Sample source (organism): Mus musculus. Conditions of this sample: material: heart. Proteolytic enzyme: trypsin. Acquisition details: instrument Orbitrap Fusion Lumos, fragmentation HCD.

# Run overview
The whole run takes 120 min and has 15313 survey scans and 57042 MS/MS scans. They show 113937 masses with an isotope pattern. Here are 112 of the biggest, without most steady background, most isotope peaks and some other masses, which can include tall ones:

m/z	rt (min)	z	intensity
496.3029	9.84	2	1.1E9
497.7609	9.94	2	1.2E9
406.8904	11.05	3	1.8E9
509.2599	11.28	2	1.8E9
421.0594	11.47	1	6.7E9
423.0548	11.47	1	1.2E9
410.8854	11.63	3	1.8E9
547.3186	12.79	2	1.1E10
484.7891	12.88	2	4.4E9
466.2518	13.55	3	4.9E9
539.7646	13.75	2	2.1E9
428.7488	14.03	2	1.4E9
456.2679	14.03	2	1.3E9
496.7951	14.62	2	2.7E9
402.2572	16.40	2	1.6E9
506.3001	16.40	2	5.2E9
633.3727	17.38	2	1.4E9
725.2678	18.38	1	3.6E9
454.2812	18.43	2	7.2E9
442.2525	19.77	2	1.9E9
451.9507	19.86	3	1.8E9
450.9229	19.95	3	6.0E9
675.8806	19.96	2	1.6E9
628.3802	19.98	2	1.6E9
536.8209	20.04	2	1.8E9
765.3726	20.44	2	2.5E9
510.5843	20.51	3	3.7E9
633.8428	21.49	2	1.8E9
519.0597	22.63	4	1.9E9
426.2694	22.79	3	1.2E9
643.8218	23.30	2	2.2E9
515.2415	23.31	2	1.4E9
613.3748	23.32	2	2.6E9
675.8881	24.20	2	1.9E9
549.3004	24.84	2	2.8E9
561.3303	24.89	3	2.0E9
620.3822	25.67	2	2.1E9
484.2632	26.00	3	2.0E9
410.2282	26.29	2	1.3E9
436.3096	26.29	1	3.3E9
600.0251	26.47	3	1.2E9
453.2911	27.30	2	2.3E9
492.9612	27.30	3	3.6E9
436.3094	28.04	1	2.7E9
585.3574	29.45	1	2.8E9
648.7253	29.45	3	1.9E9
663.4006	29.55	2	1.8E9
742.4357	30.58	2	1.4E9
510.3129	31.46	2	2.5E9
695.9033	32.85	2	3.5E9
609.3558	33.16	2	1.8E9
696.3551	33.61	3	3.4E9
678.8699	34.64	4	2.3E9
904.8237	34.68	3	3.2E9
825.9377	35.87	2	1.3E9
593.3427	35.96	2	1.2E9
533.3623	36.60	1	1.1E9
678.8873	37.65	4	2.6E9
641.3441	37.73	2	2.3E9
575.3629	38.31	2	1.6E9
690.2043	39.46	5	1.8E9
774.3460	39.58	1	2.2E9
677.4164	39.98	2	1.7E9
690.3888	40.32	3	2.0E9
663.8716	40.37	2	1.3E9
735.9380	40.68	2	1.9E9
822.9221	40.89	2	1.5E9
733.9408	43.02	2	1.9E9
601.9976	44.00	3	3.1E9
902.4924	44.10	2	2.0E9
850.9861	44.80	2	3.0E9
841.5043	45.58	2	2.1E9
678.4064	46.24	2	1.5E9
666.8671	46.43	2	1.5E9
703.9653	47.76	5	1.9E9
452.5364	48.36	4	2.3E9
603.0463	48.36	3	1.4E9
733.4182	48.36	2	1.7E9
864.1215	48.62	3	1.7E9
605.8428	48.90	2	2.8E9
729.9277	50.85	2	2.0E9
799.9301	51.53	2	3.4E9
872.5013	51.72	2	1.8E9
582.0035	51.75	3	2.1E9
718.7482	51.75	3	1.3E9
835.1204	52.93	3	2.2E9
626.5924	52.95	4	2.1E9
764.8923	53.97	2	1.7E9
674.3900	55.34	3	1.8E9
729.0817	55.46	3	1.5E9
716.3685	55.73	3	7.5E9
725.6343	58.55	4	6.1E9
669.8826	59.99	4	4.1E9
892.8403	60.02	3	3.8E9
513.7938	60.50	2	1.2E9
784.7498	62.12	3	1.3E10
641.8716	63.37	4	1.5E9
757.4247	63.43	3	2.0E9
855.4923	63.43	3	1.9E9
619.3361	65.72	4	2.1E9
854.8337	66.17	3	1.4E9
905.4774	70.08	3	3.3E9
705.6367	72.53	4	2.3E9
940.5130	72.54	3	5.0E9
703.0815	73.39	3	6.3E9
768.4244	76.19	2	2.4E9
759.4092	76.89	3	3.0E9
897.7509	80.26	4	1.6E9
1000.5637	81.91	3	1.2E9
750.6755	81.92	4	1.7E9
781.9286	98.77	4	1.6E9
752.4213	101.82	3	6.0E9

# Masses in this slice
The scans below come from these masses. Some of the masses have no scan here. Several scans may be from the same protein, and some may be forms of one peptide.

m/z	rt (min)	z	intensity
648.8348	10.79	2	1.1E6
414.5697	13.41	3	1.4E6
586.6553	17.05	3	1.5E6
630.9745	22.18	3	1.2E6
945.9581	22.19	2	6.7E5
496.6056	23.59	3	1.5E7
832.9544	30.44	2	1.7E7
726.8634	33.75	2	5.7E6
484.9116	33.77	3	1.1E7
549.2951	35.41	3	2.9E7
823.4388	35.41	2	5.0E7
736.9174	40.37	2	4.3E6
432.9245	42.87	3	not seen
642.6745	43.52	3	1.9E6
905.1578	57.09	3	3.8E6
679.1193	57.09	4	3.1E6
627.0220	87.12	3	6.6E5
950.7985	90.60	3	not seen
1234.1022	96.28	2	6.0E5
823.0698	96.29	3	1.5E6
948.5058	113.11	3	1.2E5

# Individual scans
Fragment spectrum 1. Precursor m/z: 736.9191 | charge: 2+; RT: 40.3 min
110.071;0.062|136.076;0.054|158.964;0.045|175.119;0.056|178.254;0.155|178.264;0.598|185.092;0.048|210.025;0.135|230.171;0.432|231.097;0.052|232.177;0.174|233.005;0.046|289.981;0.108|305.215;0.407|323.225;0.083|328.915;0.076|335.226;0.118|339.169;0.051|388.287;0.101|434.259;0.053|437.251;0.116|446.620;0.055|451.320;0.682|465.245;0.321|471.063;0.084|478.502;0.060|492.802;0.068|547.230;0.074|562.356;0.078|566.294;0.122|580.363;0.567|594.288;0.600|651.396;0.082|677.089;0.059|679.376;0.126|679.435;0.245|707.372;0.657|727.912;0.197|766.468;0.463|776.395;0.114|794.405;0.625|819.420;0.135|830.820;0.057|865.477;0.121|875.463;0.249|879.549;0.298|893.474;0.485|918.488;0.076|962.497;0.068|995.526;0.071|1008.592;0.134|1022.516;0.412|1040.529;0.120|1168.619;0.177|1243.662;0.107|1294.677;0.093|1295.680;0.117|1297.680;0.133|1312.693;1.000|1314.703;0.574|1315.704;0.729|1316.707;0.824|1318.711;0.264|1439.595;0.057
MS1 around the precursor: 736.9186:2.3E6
Fragment annotation: y1 +K(tmtpro) (451.320); y2 +E (580.363); y3 +V (679.435); y4 +S (766.468); y5 +L (879.549); y6 +E (1008.592); b1 +(tmtpro)-C(cam) (465.245); b2 +E (594.288); b3 +L (707.372); b4 +S (794.405); b5 +V (893.474); b6 +E (1022.516); y2-H2O (562.356); b4-H2O (776.395); b5-H2O (875.463); a1 (437.251); a2 (566.294); a3 (679.376); a5 (865.477); precursor-H2O^2 (727.912); whole tag (305.215)
Potential peptides:
1) (tmtpro)-C(cam)ELSVEK(tmtpro) - 0.99

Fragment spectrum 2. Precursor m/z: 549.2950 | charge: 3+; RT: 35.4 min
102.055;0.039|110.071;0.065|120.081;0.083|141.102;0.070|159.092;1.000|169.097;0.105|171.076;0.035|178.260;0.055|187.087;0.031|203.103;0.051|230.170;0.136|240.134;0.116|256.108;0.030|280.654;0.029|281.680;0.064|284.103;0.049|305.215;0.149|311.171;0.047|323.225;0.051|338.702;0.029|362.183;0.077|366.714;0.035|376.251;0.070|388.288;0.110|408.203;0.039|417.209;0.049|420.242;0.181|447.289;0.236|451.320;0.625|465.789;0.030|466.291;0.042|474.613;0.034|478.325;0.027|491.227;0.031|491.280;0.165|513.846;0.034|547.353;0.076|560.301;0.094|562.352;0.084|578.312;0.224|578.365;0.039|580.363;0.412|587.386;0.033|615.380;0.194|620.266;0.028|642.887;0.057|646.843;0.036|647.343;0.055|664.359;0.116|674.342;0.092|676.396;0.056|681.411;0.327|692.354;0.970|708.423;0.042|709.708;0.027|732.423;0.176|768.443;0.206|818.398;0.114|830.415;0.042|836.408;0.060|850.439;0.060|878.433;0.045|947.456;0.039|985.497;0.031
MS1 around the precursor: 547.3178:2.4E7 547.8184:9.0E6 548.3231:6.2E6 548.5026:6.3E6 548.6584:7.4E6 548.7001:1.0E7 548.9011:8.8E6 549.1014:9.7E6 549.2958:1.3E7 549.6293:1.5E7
Fragment annotation: y1 +K(tmtpro) (451.320); y2 +E (580.363); y3 +T (681.411); y4 +S (768.443); b1 +(tmtpro)-D (420.242); b2 +A (491.280); b3 +S (578.312); b4 +N (692.354); b5 +W (878.433); y2-H2O (562.352); y2-H2O^2 (281.680); b3-H2O (560.301); b4-H2O (674.342); b6-H2O (947.456); a4 (664.359); a5 (850.439); imm. E (102.055); imm. W (159.092); whole tag (305.215)
Potential peptides:
1) (tmtpro)-DASNWSTEK(tmtpro) - 0.99

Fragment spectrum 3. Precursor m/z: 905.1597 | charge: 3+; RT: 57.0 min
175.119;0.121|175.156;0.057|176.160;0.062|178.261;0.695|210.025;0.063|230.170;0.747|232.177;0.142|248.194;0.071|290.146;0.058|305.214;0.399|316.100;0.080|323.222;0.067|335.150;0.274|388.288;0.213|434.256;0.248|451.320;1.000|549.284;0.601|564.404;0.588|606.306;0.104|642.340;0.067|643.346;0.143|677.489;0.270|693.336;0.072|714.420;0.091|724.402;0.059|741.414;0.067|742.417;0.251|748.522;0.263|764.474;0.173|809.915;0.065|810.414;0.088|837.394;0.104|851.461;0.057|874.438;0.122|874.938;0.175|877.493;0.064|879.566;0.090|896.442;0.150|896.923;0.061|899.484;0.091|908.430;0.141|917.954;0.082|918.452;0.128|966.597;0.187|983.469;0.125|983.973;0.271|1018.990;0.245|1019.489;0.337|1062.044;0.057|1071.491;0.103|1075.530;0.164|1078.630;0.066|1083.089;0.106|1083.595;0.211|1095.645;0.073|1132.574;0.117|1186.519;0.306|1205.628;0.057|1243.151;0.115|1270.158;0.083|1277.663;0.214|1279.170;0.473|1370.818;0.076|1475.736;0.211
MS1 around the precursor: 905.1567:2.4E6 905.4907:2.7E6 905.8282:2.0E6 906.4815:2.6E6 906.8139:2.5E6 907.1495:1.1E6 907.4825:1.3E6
Fragment annotation: y1 +K(tmtpro) (451.320); y2 +I (564.404); y3 +I (677.489); y4 +A (748.522); y5 +M (879.566); y6 +S (966.597); y7 +E (1095.645); y8^2 +K(tmtpro) (764.474); y15^2 (1083.089); b1 +(tmtpro)-E (434.256); b2 +D (549.284); b3 +G (606.306); b4 +S (693.336); b6 +GS (837.394); b7 +A (908.430); b8 +Y (1071.491); b9 +D (1186.519); b10^2 +K(tmtpro) (809.915); b11^2 +E (874.438); b12^2 +S (917.954); b13^2 +M (983.469); b14^2 +A (1018.990); b15^2 +I (1075.530); precursor-NH3^3 (899.484); whole tag (305.214); b10^2+i (810.414); b11^2+i (874.938); b12^2+i (918.452); b13^2+i (983.973); b14^2+i (1019.489); y15^2+i (1083.595)
Potential peptides:
1) (tmtpro)-EDGSGSAYDK(tmtpro)ESMAIIK(tmtpro) - 0.99

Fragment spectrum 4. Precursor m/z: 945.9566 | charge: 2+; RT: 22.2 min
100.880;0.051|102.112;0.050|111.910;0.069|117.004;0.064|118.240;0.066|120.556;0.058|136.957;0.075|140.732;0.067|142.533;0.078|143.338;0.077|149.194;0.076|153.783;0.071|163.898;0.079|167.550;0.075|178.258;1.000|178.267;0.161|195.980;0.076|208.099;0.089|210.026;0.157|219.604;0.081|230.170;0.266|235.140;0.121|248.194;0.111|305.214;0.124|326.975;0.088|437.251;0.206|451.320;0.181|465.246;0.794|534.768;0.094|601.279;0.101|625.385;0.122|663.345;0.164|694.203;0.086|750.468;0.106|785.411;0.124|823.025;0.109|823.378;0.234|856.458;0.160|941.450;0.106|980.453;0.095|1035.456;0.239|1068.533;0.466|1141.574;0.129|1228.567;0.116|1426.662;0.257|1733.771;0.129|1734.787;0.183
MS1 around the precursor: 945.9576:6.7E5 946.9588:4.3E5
Fragment annotation: y1 +K(tmtpro) (451.320); y3 +SS (625.385); y4 +C(cam) (785.411); y5 +A (856.458); y7 +PD (1068.533); y7^2 (534.768); y8 +C(cam) (1228.567); y10 +PT (1426.662); b1 +(tmtpro)-C(cam) (465.246); b3 +PT (663.345); b4 +C(cam) (823.378); b6 +PD (1035.456); a1 (437.251); whole tag (305.214)
Potential peptides:
1) (tmtpro)-C(cam)PTC(cam)PDAC(cam)SSK(tmtpro) - 0.99

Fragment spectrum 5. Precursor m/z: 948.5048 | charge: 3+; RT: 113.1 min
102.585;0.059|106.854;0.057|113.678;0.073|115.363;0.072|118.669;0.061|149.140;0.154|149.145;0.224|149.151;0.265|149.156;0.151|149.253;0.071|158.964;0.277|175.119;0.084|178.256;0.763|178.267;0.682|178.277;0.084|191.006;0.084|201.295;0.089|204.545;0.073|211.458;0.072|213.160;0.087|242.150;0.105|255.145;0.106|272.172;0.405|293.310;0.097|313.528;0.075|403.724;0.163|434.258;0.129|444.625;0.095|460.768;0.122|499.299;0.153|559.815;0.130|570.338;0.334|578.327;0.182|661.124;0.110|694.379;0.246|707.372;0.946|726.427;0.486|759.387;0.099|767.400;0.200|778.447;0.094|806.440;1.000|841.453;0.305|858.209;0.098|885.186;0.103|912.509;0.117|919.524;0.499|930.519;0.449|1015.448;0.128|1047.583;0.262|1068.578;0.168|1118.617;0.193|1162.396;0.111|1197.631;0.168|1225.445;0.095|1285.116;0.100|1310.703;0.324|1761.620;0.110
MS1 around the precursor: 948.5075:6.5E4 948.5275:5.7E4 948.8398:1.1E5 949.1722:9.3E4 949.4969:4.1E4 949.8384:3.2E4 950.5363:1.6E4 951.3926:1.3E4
Fragment annotation: y1 +R (175.119); y2 +P (272.172); y4 +NL (499.299); y5 +A (570.338); y7 +GV (726.427); y8 +D (841.453); y10 +NL (1068.578); y11 +E (1197.631); y12 +L (1310.703); b2 +(tmtpro)-C(cam)L (578.327); b3 +E (707.372); b4 +V (806.440); b5 +L (919.524); b6 +Q (1047.583); b7 +A (1118.617); y2-NH3 (255.145); a4 (778.447); int(VL) (213.160); int(LQ) (242.150)
Potential peptides:
1) (tmtpro)-C(cam)LEVLQASDNVLENLDGVANLPR - 0.99

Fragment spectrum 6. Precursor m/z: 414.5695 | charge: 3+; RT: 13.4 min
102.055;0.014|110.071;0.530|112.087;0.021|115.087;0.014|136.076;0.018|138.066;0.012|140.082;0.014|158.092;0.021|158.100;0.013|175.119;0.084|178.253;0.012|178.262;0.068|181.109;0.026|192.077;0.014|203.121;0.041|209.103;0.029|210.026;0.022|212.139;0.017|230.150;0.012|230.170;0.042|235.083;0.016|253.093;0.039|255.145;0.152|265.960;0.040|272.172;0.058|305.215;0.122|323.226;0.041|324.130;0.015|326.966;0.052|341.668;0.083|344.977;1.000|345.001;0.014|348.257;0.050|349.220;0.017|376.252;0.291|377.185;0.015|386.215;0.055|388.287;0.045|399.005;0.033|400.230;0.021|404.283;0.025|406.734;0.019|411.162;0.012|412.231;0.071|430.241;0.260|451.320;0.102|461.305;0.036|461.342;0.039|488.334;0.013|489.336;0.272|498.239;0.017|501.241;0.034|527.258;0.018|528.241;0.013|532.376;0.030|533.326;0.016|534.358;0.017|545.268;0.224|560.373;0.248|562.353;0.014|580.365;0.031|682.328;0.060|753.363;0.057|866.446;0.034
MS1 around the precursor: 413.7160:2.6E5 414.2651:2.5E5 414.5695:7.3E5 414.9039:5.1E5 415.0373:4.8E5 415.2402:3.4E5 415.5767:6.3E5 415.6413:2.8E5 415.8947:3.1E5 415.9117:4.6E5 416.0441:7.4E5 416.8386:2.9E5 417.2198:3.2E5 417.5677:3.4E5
Fragment annotation: y1 +R (175.119); y2 +P (272.172); y4 +GT (430.241); y5 +N(deam) (545.268); y6 +H (682.328); y6^2 (341.668); y7 +A (753.363); y7^2 (377.185); y8 +L (866.446); b1 +(tmtpro)-A (376.252); b2 +L (489.336); b3 +A (560.373); b4^2 +H (349.220); b5^2 +N(deam) (406.734); y1-NH3 (158.092); y2-NH3 (255.145); y4-H2O (412.231); y5-H2O (527.258); y5-NH3 (528.241); a1 (348.257); a2 (461.342); a3 (532.376); int(AH-CO) (181.109); int(AH) (209.103); int(HN(deam)) (253.093); int(AHN(deam)) (324.130); int(HN(deam)GT) (411.162); imm. H (110.071); imm. R-NH3 (112.087); whole tag (305.215)
Potential peptides:
1) (tmtpro)-ALAHN(deam)GTPR - 0.99

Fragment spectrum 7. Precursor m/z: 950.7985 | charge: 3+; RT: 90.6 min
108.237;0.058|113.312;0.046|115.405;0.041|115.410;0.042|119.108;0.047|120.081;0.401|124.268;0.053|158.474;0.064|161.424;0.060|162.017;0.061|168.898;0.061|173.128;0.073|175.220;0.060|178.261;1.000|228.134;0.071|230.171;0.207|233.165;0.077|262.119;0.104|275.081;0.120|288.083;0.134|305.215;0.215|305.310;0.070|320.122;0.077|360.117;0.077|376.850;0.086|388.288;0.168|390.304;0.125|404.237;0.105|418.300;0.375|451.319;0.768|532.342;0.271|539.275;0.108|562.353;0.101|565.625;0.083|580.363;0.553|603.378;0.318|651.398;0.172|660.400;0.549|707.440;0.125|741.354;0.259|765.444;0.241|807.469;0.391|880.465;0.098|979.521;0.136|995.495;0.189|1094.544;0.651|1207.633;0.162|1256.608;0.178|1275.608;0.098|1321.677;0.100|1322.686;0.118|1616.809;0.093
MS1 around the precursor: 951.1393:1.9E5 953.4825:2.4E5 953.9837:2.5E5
Fragment annotation: y1 +K(tmtpro) (451.319); y2 +E (580.363); y3 +A (651.398); y4 +N (765.444); y5 +D (880.465); y6 +D (995.495); y8 +FN (1256.608); b1 +(tmtpro)-I (418.300); b2 +N (532.342); b3 +A (603.378); b4 +G (660.400); b5 +F (807.469); b7 +GD (979.521); b8 +D (1094.544); b9 +L (1207.633); b10 +N (1321.677); y2-H2O (562.353); a1 (390.304); int(LN) (228.134); int(FN) (262.119); int(NC(cam)) (275.081); int(GDD) (288.083); int(FGD) (320.122); imm. F (120.081); whole tag (305.215); b10+i (1322.686)
Potential peptides:
1) (tmtpro)-INAGFGDDLNC(cam)IFNDDNAEK(tmtpro) - 0.99

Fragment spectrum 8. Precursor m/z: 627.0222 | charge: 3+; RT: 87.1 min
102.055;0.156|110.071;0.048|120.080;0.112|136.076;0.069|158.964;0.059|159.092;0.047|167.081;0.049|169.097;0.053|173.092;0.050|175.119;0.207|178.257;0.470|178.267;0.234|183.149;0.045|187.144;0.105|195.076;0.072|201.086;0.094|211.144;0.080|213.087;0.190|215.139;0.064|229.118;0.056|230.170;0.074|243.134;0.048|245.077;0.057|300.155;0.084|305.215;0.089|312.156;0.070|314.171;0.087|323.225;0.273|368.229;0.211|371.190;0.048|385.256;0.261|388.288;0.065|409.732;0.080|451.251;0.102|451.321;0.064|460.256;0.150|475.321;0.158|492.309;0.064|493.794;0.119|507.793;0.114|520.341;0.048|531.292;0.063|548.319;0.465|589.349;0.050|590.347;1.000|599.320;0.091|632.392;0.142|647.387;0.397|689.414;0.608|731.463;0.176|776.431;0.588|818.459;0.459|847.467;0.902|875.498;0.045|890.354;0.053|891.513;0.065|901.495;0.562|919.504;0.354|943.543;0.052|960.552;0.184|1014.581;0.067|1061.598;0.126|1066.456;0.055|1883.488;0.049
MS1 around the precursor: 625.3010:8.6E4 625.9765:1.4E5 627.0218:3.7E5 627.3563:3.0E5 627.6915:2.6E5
Fragment annotation: y1 +R (175.119); y3 +PI (385.256); y4 +Y (548.319); y5 +V (647.387); y6 +E (776.431); y7 +A (847.467); y8 +I (960.552); y9 +T (1061.598); b2 +(tmtpro)-GI (475.321); b3 +D (590.347); b4 +V (689.414); b5 +E (818.459); b6 +T (919.504); y3-NH3 (368.229); y4-NH3 (531.292); b6-H2O (901.495); b7-H2O (1014.581); a6 (891.513); int(AE-CO) (173.092); int(PI-CO) (183.149); int(TI-CO) (187.144); int(AE) (201.086); int(PI) (211.144); int(TI) (215.139); int(ID) (229.118); int(AEV) (300.155); int(IAE) (314.171); imm. E (102.055); imm. Y (136.076); whole tag (305.215)
Potential peptides:
1) (tmtpro)-GIDVETIAEVYPIR - 0.99

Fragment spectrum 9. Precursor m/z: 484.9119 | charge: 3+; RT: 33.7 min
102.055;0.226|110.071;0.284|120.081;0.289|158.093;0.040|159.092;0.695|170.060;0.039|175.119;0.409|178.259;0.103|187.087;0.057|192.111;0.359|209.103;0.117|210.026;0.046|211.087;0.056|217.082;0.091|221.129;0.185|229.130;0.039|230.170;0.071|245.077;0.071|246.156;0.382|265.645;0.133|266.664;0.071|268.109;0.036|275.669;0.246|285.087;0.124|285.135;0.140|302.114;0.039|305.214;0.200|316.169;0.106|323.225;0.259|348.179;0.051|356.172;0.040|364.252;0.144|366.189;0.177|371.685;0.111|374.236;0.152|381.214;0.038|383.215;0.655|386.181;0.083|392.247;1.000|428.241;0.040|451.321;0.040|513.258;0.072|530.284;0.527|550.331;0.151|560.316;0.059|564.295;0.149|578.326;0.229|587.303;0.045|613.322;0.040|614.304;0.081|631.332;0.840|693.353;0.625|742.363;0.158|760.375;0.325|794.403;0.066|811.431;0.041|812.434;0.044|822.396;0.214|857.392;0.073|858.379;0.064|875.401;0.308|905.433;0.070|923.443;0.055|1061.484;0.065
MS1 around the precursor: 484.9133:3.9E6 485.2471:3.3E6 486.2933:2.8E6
Fragment annotation: y1 +R (175.119); y2 +A (246.156); y3 +H (383.215); y3^2 (192.111); y4 +F (530.284); y4^2 (265.645); y5 +T (631.332); y5^2 (316.169); y6 +E (760.375); y7 +N(deam) (875.401); y8 +W (1061.484); b1 +(tmtpro)-S (392.247); b2 +W (578.326); b3 +N(deam) (693.353); b4 +E (822.396); b5 +T (923.443); y1-NH3 (158.093); y2-NH3 (229.130); y3-NH3 (366.189); y4-NH3 (513.258); y5-H2O (613.322); y5-NH3 (614.304); y6-H2O (742.363); y6-H2O^2 (371.685); y7-H2O (857.392); y7-NH3 (858.379); b2-H2O (560.316); b5-H2O (905.433); a1 (364.252); a2 (550.331); a4 (794.403); int(HA) (209.103); int(N(deam)E-CO) (217.082); int(N(deam)E) (245.077); int(FH) (285.135); int(WN(deam)) (302.114); int(FHA) (356.172); int(TFH) (386.181); imm. E (102.055); imm. H (110.071); imm. F (120.081); imm. W (159.092); whole tag (305.214)
Potential peptides:
1) (tmtpro)-SWN(deam)ETFHAR - 0.99

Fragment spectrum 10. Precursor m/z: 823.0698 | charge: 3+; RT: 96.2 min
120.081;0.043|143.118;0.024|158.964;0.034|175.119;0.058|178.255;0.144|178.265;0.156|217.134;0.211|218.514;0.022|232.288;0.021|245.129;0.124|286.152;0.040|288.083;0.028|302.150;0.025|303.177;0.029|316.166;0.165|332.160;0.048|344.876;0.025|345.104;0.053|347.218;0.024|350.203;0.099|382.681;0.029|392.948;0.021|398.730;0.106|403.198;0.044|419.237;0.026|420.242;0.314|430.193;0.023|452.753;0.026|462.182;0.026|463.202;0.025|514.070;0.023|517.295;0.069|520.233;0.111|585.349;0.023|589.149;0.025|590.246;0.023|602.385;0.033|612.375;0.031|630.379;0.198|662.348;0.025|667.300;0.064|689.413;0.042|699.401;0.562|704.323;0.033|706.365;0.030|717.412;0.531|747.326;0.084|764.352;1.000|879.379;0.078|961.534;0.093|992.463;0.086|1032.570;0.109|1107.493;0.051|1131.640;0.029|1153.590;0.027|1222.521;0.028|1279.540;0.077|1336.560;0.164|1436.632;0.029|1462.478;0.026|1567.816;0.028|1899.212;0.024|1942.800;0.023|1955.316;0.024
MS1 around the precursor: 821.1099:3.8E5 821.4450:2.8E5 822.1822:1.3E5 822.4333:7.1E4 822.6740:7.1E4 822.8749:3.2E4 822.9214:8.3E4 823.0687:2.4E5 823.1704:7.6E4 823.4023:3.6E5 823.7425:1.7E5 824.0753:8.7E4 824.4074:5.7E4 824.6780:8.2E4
Fragment annotation: y1 +R (175.119); y2 +Q (303.177); y4 +GC(cam) (520.233); y5 +F (667.300); y6 +P (764.352); y6^2 (382.681); y7 +D (879.379); y8 +L (992.463); y9 +D (1107.493); y10 +D (1222.521); y11 +G (1279.540); y12 +G (1336.560); b1 +(tmtpro)-D (420.242); b2 +P (517.295); b3 +L (630.379); b4 +S (717.412); b6 +PF (961.534); b7 +A (1032.570); b8 +V (1131.640); y2-NH3 (286.152); y6-NH3 (747.326); b4-H2O (699.401); a3 (602.385); a4 (689.413); int(PF-CO) (217.134); int(PF) (245.129); int(GDD) (288.083); int(PFG) (302.150); int(PFA) (316.166); int(SPF) (332.160); int(GGDD) (345.104); int(SPFA) (403.198); int(PFGC(cam)) (462.182); imm. F (120.081)
Potential peptides:
1) (tmtpro)-DPLSPFAVGGDDLDPFGC(cam)QR - 0.99

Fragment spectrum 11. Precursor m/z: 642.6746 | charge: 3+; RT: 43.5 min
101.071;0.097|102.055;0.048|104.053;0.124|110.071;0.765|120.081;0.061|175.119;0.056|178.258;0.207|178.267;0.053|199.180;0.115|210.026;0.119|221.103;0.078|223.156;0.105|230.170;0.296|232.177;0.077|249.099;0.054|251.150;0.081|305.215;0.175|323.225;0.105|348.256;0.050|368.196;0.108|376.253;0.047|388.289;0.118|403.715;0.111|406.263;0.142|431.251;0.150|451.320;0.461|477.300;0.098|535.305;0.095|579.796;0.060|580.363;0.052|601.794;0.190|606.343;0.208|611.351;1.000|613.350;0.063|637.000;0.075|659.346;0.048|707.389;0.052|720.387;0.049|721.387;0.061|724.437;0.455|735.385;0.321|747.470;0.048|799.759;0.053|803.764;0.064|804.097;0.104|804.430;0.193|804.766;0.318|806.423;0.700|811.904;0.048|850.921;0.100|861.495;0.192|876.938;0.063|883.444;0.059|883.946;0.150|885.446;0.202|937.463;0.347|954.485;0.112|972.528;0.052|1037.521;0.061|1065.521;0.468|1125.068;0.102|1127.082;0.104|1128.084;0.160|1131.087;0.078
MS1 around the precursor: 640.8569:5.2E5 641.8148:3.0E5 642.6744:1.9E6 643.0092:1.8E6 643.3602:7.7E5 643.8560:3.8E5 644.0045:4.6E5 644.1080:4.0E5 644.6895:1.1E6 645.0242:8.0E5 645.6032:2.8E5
Fragment annotation: y1 +K(tmtpro) (451.320); y2 +C(cam) (611.351); y3 +I (724.437); y4 +H (861.495); y4^2 (431.251); b1 +(tmtpro)-T (406.263); b2 +A (477.300); b3 +E (606.343); b4 +E (735.385); b5 +A (806.423); b6 +M (937.463); b7 +Q (1065.521); b8^2 +H (601.794); y5-NH3 (972.528); a4 (707.389); a7 (1037.521); precursor-NH3^3 (637.000); int(HI-CO) (223.156); int(HI) (251.150); imm. Q (101.071); imm. E (102.055); imm. M (104.053); imm. H (110.071); whole tag (305.215)
Potential peptides:
1) (tmtpro)-TAEEAMQHIC(cam)K(tmtpro) - 0.99

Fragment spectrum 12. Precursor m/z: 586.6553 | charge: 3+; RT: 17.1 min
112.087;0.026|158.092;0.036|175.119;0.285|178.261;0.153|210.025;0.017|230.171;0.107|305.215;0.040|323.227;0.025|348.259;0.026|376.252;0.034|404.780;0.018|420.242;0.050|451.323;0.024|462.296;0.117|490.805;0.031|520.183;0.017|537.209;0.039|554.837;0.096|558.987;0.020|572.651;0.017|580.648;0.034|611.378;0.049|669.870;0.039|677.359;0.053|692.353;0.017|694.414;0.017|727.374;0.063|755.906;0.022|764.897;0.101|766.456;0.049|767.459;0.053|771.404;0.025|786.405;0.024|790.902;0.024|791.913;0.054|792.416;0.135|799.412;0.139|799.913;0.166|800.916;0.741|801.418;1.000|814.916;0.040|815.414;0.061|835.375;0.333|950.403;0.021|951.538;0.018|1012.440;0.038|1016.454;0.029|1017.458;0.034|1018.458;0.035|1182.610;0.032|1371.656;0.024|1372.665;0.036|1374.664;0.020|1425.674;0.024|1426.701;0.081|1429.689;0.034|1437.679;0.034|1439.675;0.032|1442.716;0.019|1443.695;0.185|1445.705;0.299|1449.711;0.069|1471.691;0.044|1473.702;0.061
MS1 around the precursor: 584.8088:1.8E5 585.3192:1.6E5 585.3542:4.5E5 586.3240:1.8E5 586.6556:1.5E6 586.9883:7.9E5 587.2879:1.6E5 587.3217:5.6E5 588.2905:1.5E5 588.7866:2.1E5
Fragment annotation: y1 +R (175.119); y4 +C(cam)SD (537.209); y7 +GQI (835.375); y8 +D (950.403); b1 +(tmtpro)-A (376.252); b2^2 +K(tmtpro) (404.780); b3^2 +D (462.296); b4^2 +G (490.805); b5^2 +Q (554.837); b6^2 +I (611.378); b9^2 +C(cam)SD (792.416); y1-NH3 (158.092); y4-NH3 (520.183); a1 (348.259); precursor-H2O^3 (580.648); imm. R-NH3 (112.087); whole tag (305.215)
Potential peptides:
1) (tmtpro)-AK(tmtpro)DGQIC(cam)SDR - 0.99

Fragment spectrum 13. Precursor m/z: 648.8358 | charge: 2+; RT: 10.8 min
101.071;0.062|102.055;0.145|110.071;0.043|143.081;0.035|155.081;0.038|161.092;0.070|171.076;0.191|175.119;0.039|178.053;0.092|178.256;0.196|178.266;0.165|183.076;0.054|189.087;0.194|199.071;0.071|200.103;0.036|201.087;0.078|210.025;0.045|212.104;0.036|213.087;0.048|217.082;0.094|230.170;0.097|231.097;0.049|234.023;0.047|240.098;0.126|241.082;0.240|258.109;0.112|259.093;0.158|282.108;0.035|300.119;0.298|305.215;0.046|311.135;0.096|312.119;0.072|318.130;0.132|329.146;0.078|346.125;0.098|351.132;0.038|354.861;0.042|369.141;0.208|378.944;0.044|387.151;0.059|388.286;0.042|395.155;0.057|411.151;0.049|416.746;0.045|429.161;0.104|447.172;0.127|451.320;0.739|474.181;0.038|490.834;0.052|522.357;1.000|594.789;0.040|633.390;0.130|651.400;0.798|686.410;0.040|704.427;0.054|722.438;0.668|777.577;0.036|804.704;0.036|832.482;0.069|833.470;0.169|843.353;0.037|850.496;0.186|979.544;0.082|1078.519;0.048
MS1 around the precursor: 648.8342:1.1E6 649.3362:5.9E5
Fragment annotation: y1 +K(tmtpro) (451.320); y2 +A (522.357); y3 +E (651.400); y4 +A (722.438); y5 +Q (850.496); y6 +E (979.544); b2 +TS (189.087); b3 +E (318.130); b4 +E (447.172); y3-H2O (633.390); y4-H2O (704.427); y5-H2O (832.482); y5-NH3 (833.470); y5-H2O^2 (416.746); b2-H2O (171.076); b3-H2O (300.119); b4-H2O (429.161); a2 (161.092); int(AE-H2O) (183.076); int(SE-H2O) (199.071); int(QA) (200.103); int(AE) (201.087); int(SE) (217.082); int(EE-CO) (231.097); int(EQ-H2O) (240.098); int(EE-H2O) (241.082); int(EQ) (258.109); int(EE) (259.093); int(EQA-H2O) (311.135); int(EQA) (329.146); int(SEE) (346.125); int(EEQ-H2O) (369.141); int(EEQ) (387.151); int(SEEQ) (474.181); imm. Q (101.071); imm. E (102.055); whole tag (305.215)
Potential peptides:
1) TSEEQAEAK(tmtpro) - 0.99

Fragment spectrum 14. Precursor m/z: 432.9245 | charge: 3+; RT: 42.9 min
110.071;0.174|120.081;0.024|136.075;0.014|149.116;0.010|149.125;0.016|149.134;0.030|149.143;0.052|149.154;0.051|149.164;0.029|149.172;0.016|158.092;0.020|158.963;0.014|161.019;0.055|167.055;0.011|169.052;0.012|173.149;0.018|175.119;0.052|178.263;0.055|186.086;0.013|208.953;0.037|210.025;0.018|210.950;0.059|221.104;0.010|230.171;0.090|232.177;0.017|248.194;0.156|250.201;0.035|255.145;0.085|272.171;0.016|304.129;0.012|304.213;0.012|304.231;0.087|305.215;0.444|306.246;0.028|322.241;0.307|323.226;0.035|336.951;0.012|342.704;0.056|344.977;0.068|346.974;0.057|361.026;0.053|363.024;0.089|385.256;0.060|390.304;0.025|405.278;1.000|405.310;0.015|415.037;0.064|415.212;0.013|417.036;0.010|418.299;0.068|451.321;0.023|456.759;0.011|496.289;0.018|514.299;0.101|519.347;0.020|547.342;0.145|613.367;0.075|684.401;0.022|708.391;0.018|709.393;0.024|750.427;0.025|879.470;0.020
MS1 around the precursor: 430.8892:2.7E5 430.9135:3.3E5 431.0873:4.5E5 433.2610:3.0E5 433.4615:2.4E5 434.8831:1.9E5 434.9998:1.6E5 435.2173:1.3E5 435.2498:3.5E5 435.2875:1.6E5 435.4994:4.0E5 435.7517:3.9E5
Fragment annotation: y1 +R (175.119); y2 +P (272.171); y3 +L (385.256); y4 +E (514.299); y5 +V (613.367); y6 +H (750.427); y7 +E (879.470); b1 +(tmtpro)-L (418.299); b2 +E (547.342); b3 +H (684.401); b3^2 (342.704); b5^2 +VE (456.759); y1-NH3 (158.092); y2-NH3 (255.145); y4-H2O (496.289); a1 (390.304); a2 (519.347); imm. H (110.071); whole tag (305.215)
Potential peptides:
1) (tmtpro)-LEHVELPR - 0.99

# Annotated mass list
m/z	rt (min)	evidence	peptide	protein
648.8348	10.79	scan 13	TSEEQAEAK(tmtpro)	Rabggta
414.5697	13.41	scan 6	(tmtpro)-ALAHN(deam)GTPR	Rragc
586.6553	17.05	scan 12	(tmtpro)-AK(tmtpro)DGQIC(cam)SDR	Itgb5
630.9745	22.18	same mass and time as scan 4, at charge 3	(tmtpro)-C(cam)PTC(cam)PDAC(cam)SSK(tmtpro)	Itgb5
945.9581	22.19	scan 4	(tmtpro)-C(cam)PTC(cam)PDAC(cam)SSK(tmtpro)	Itgb5
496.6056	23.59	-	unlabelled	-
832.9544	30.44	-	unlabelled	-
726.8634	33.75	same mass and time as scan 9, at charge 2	(tmtpro)-SWN(deam)ETFHAR	Atp5pd
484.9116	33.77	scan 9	(tmtpro)-SWN(deam)ETFHAR	Atp5pd
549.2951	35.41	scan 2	(tmtpro)-DASNWSTEK(tmtpro)	Ahsa1
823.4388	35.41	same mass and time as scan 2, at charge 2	(tmtpro)-DASNWSTEK(tmtpro)	Ahsa1
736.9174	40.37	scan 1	(tmtpro)-C(cam)ELSVEK(tmtpro)	Rabggta
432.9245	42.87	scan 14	(tmtpro)-LEHVELPR	Dmtn
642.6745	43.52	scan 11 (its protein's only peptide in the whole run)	(tmtpro)-TAEEAMQHIC(cam)K(tmtpro)	Rigi (rests on one peptide)
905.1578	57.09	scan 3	(tmtpro)-EDGSGSAYDK(tmtpro)ESMAIIK(tmtpro)	Rragc
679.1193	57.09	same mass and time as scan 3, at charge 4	(tmtpro)-EDGSGSAYDK(tmtpro)ESMAIIK(tmtpro)	Rragc
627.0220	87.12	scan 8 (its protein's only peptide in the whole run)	(tmtpro)-GIDVETIAEVYPIR	Phka1 (rests on one peptide)
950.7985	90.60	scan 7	(tmtpro)-INAGFGDDLNC(cam)IFNDDNAEK(tmtpro)	Polr2a
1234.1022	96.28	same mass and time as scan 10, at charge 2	(tmtpro)-DPLSPFAVGGDDLDPFGC(cam)QR	Psmf1
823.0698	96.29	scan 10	(tmtpro)-DPLSPFAVGGDDLDPFGC(cam)QR	Psmf1
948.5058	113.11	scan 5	(tmtpro)-C(cam)LEVLQASDNVLENLDGVANLPR	Rabggta

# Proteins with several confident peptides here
- Scans 1, 5 and 13: 3 peptides of Geranylgeranyl transferase type-2 subunit alpha (Rabggta, Q9JHK4). These scans cover residues 9-17, 354-360 and 487-509 of its 567 residues.
- Scans 3 and 6: 2 peptides of Ras-related GTP-binding protein C (Rragc, Q99K70). These scans cover residues 302-318 and 387-395 of its 398 residues.
- Scans 4 and 12: 2 peptides of Integrin beta-5 (Itgb5, O70309). These scans cover residues 596-605 and 628-638 of its 798 residues.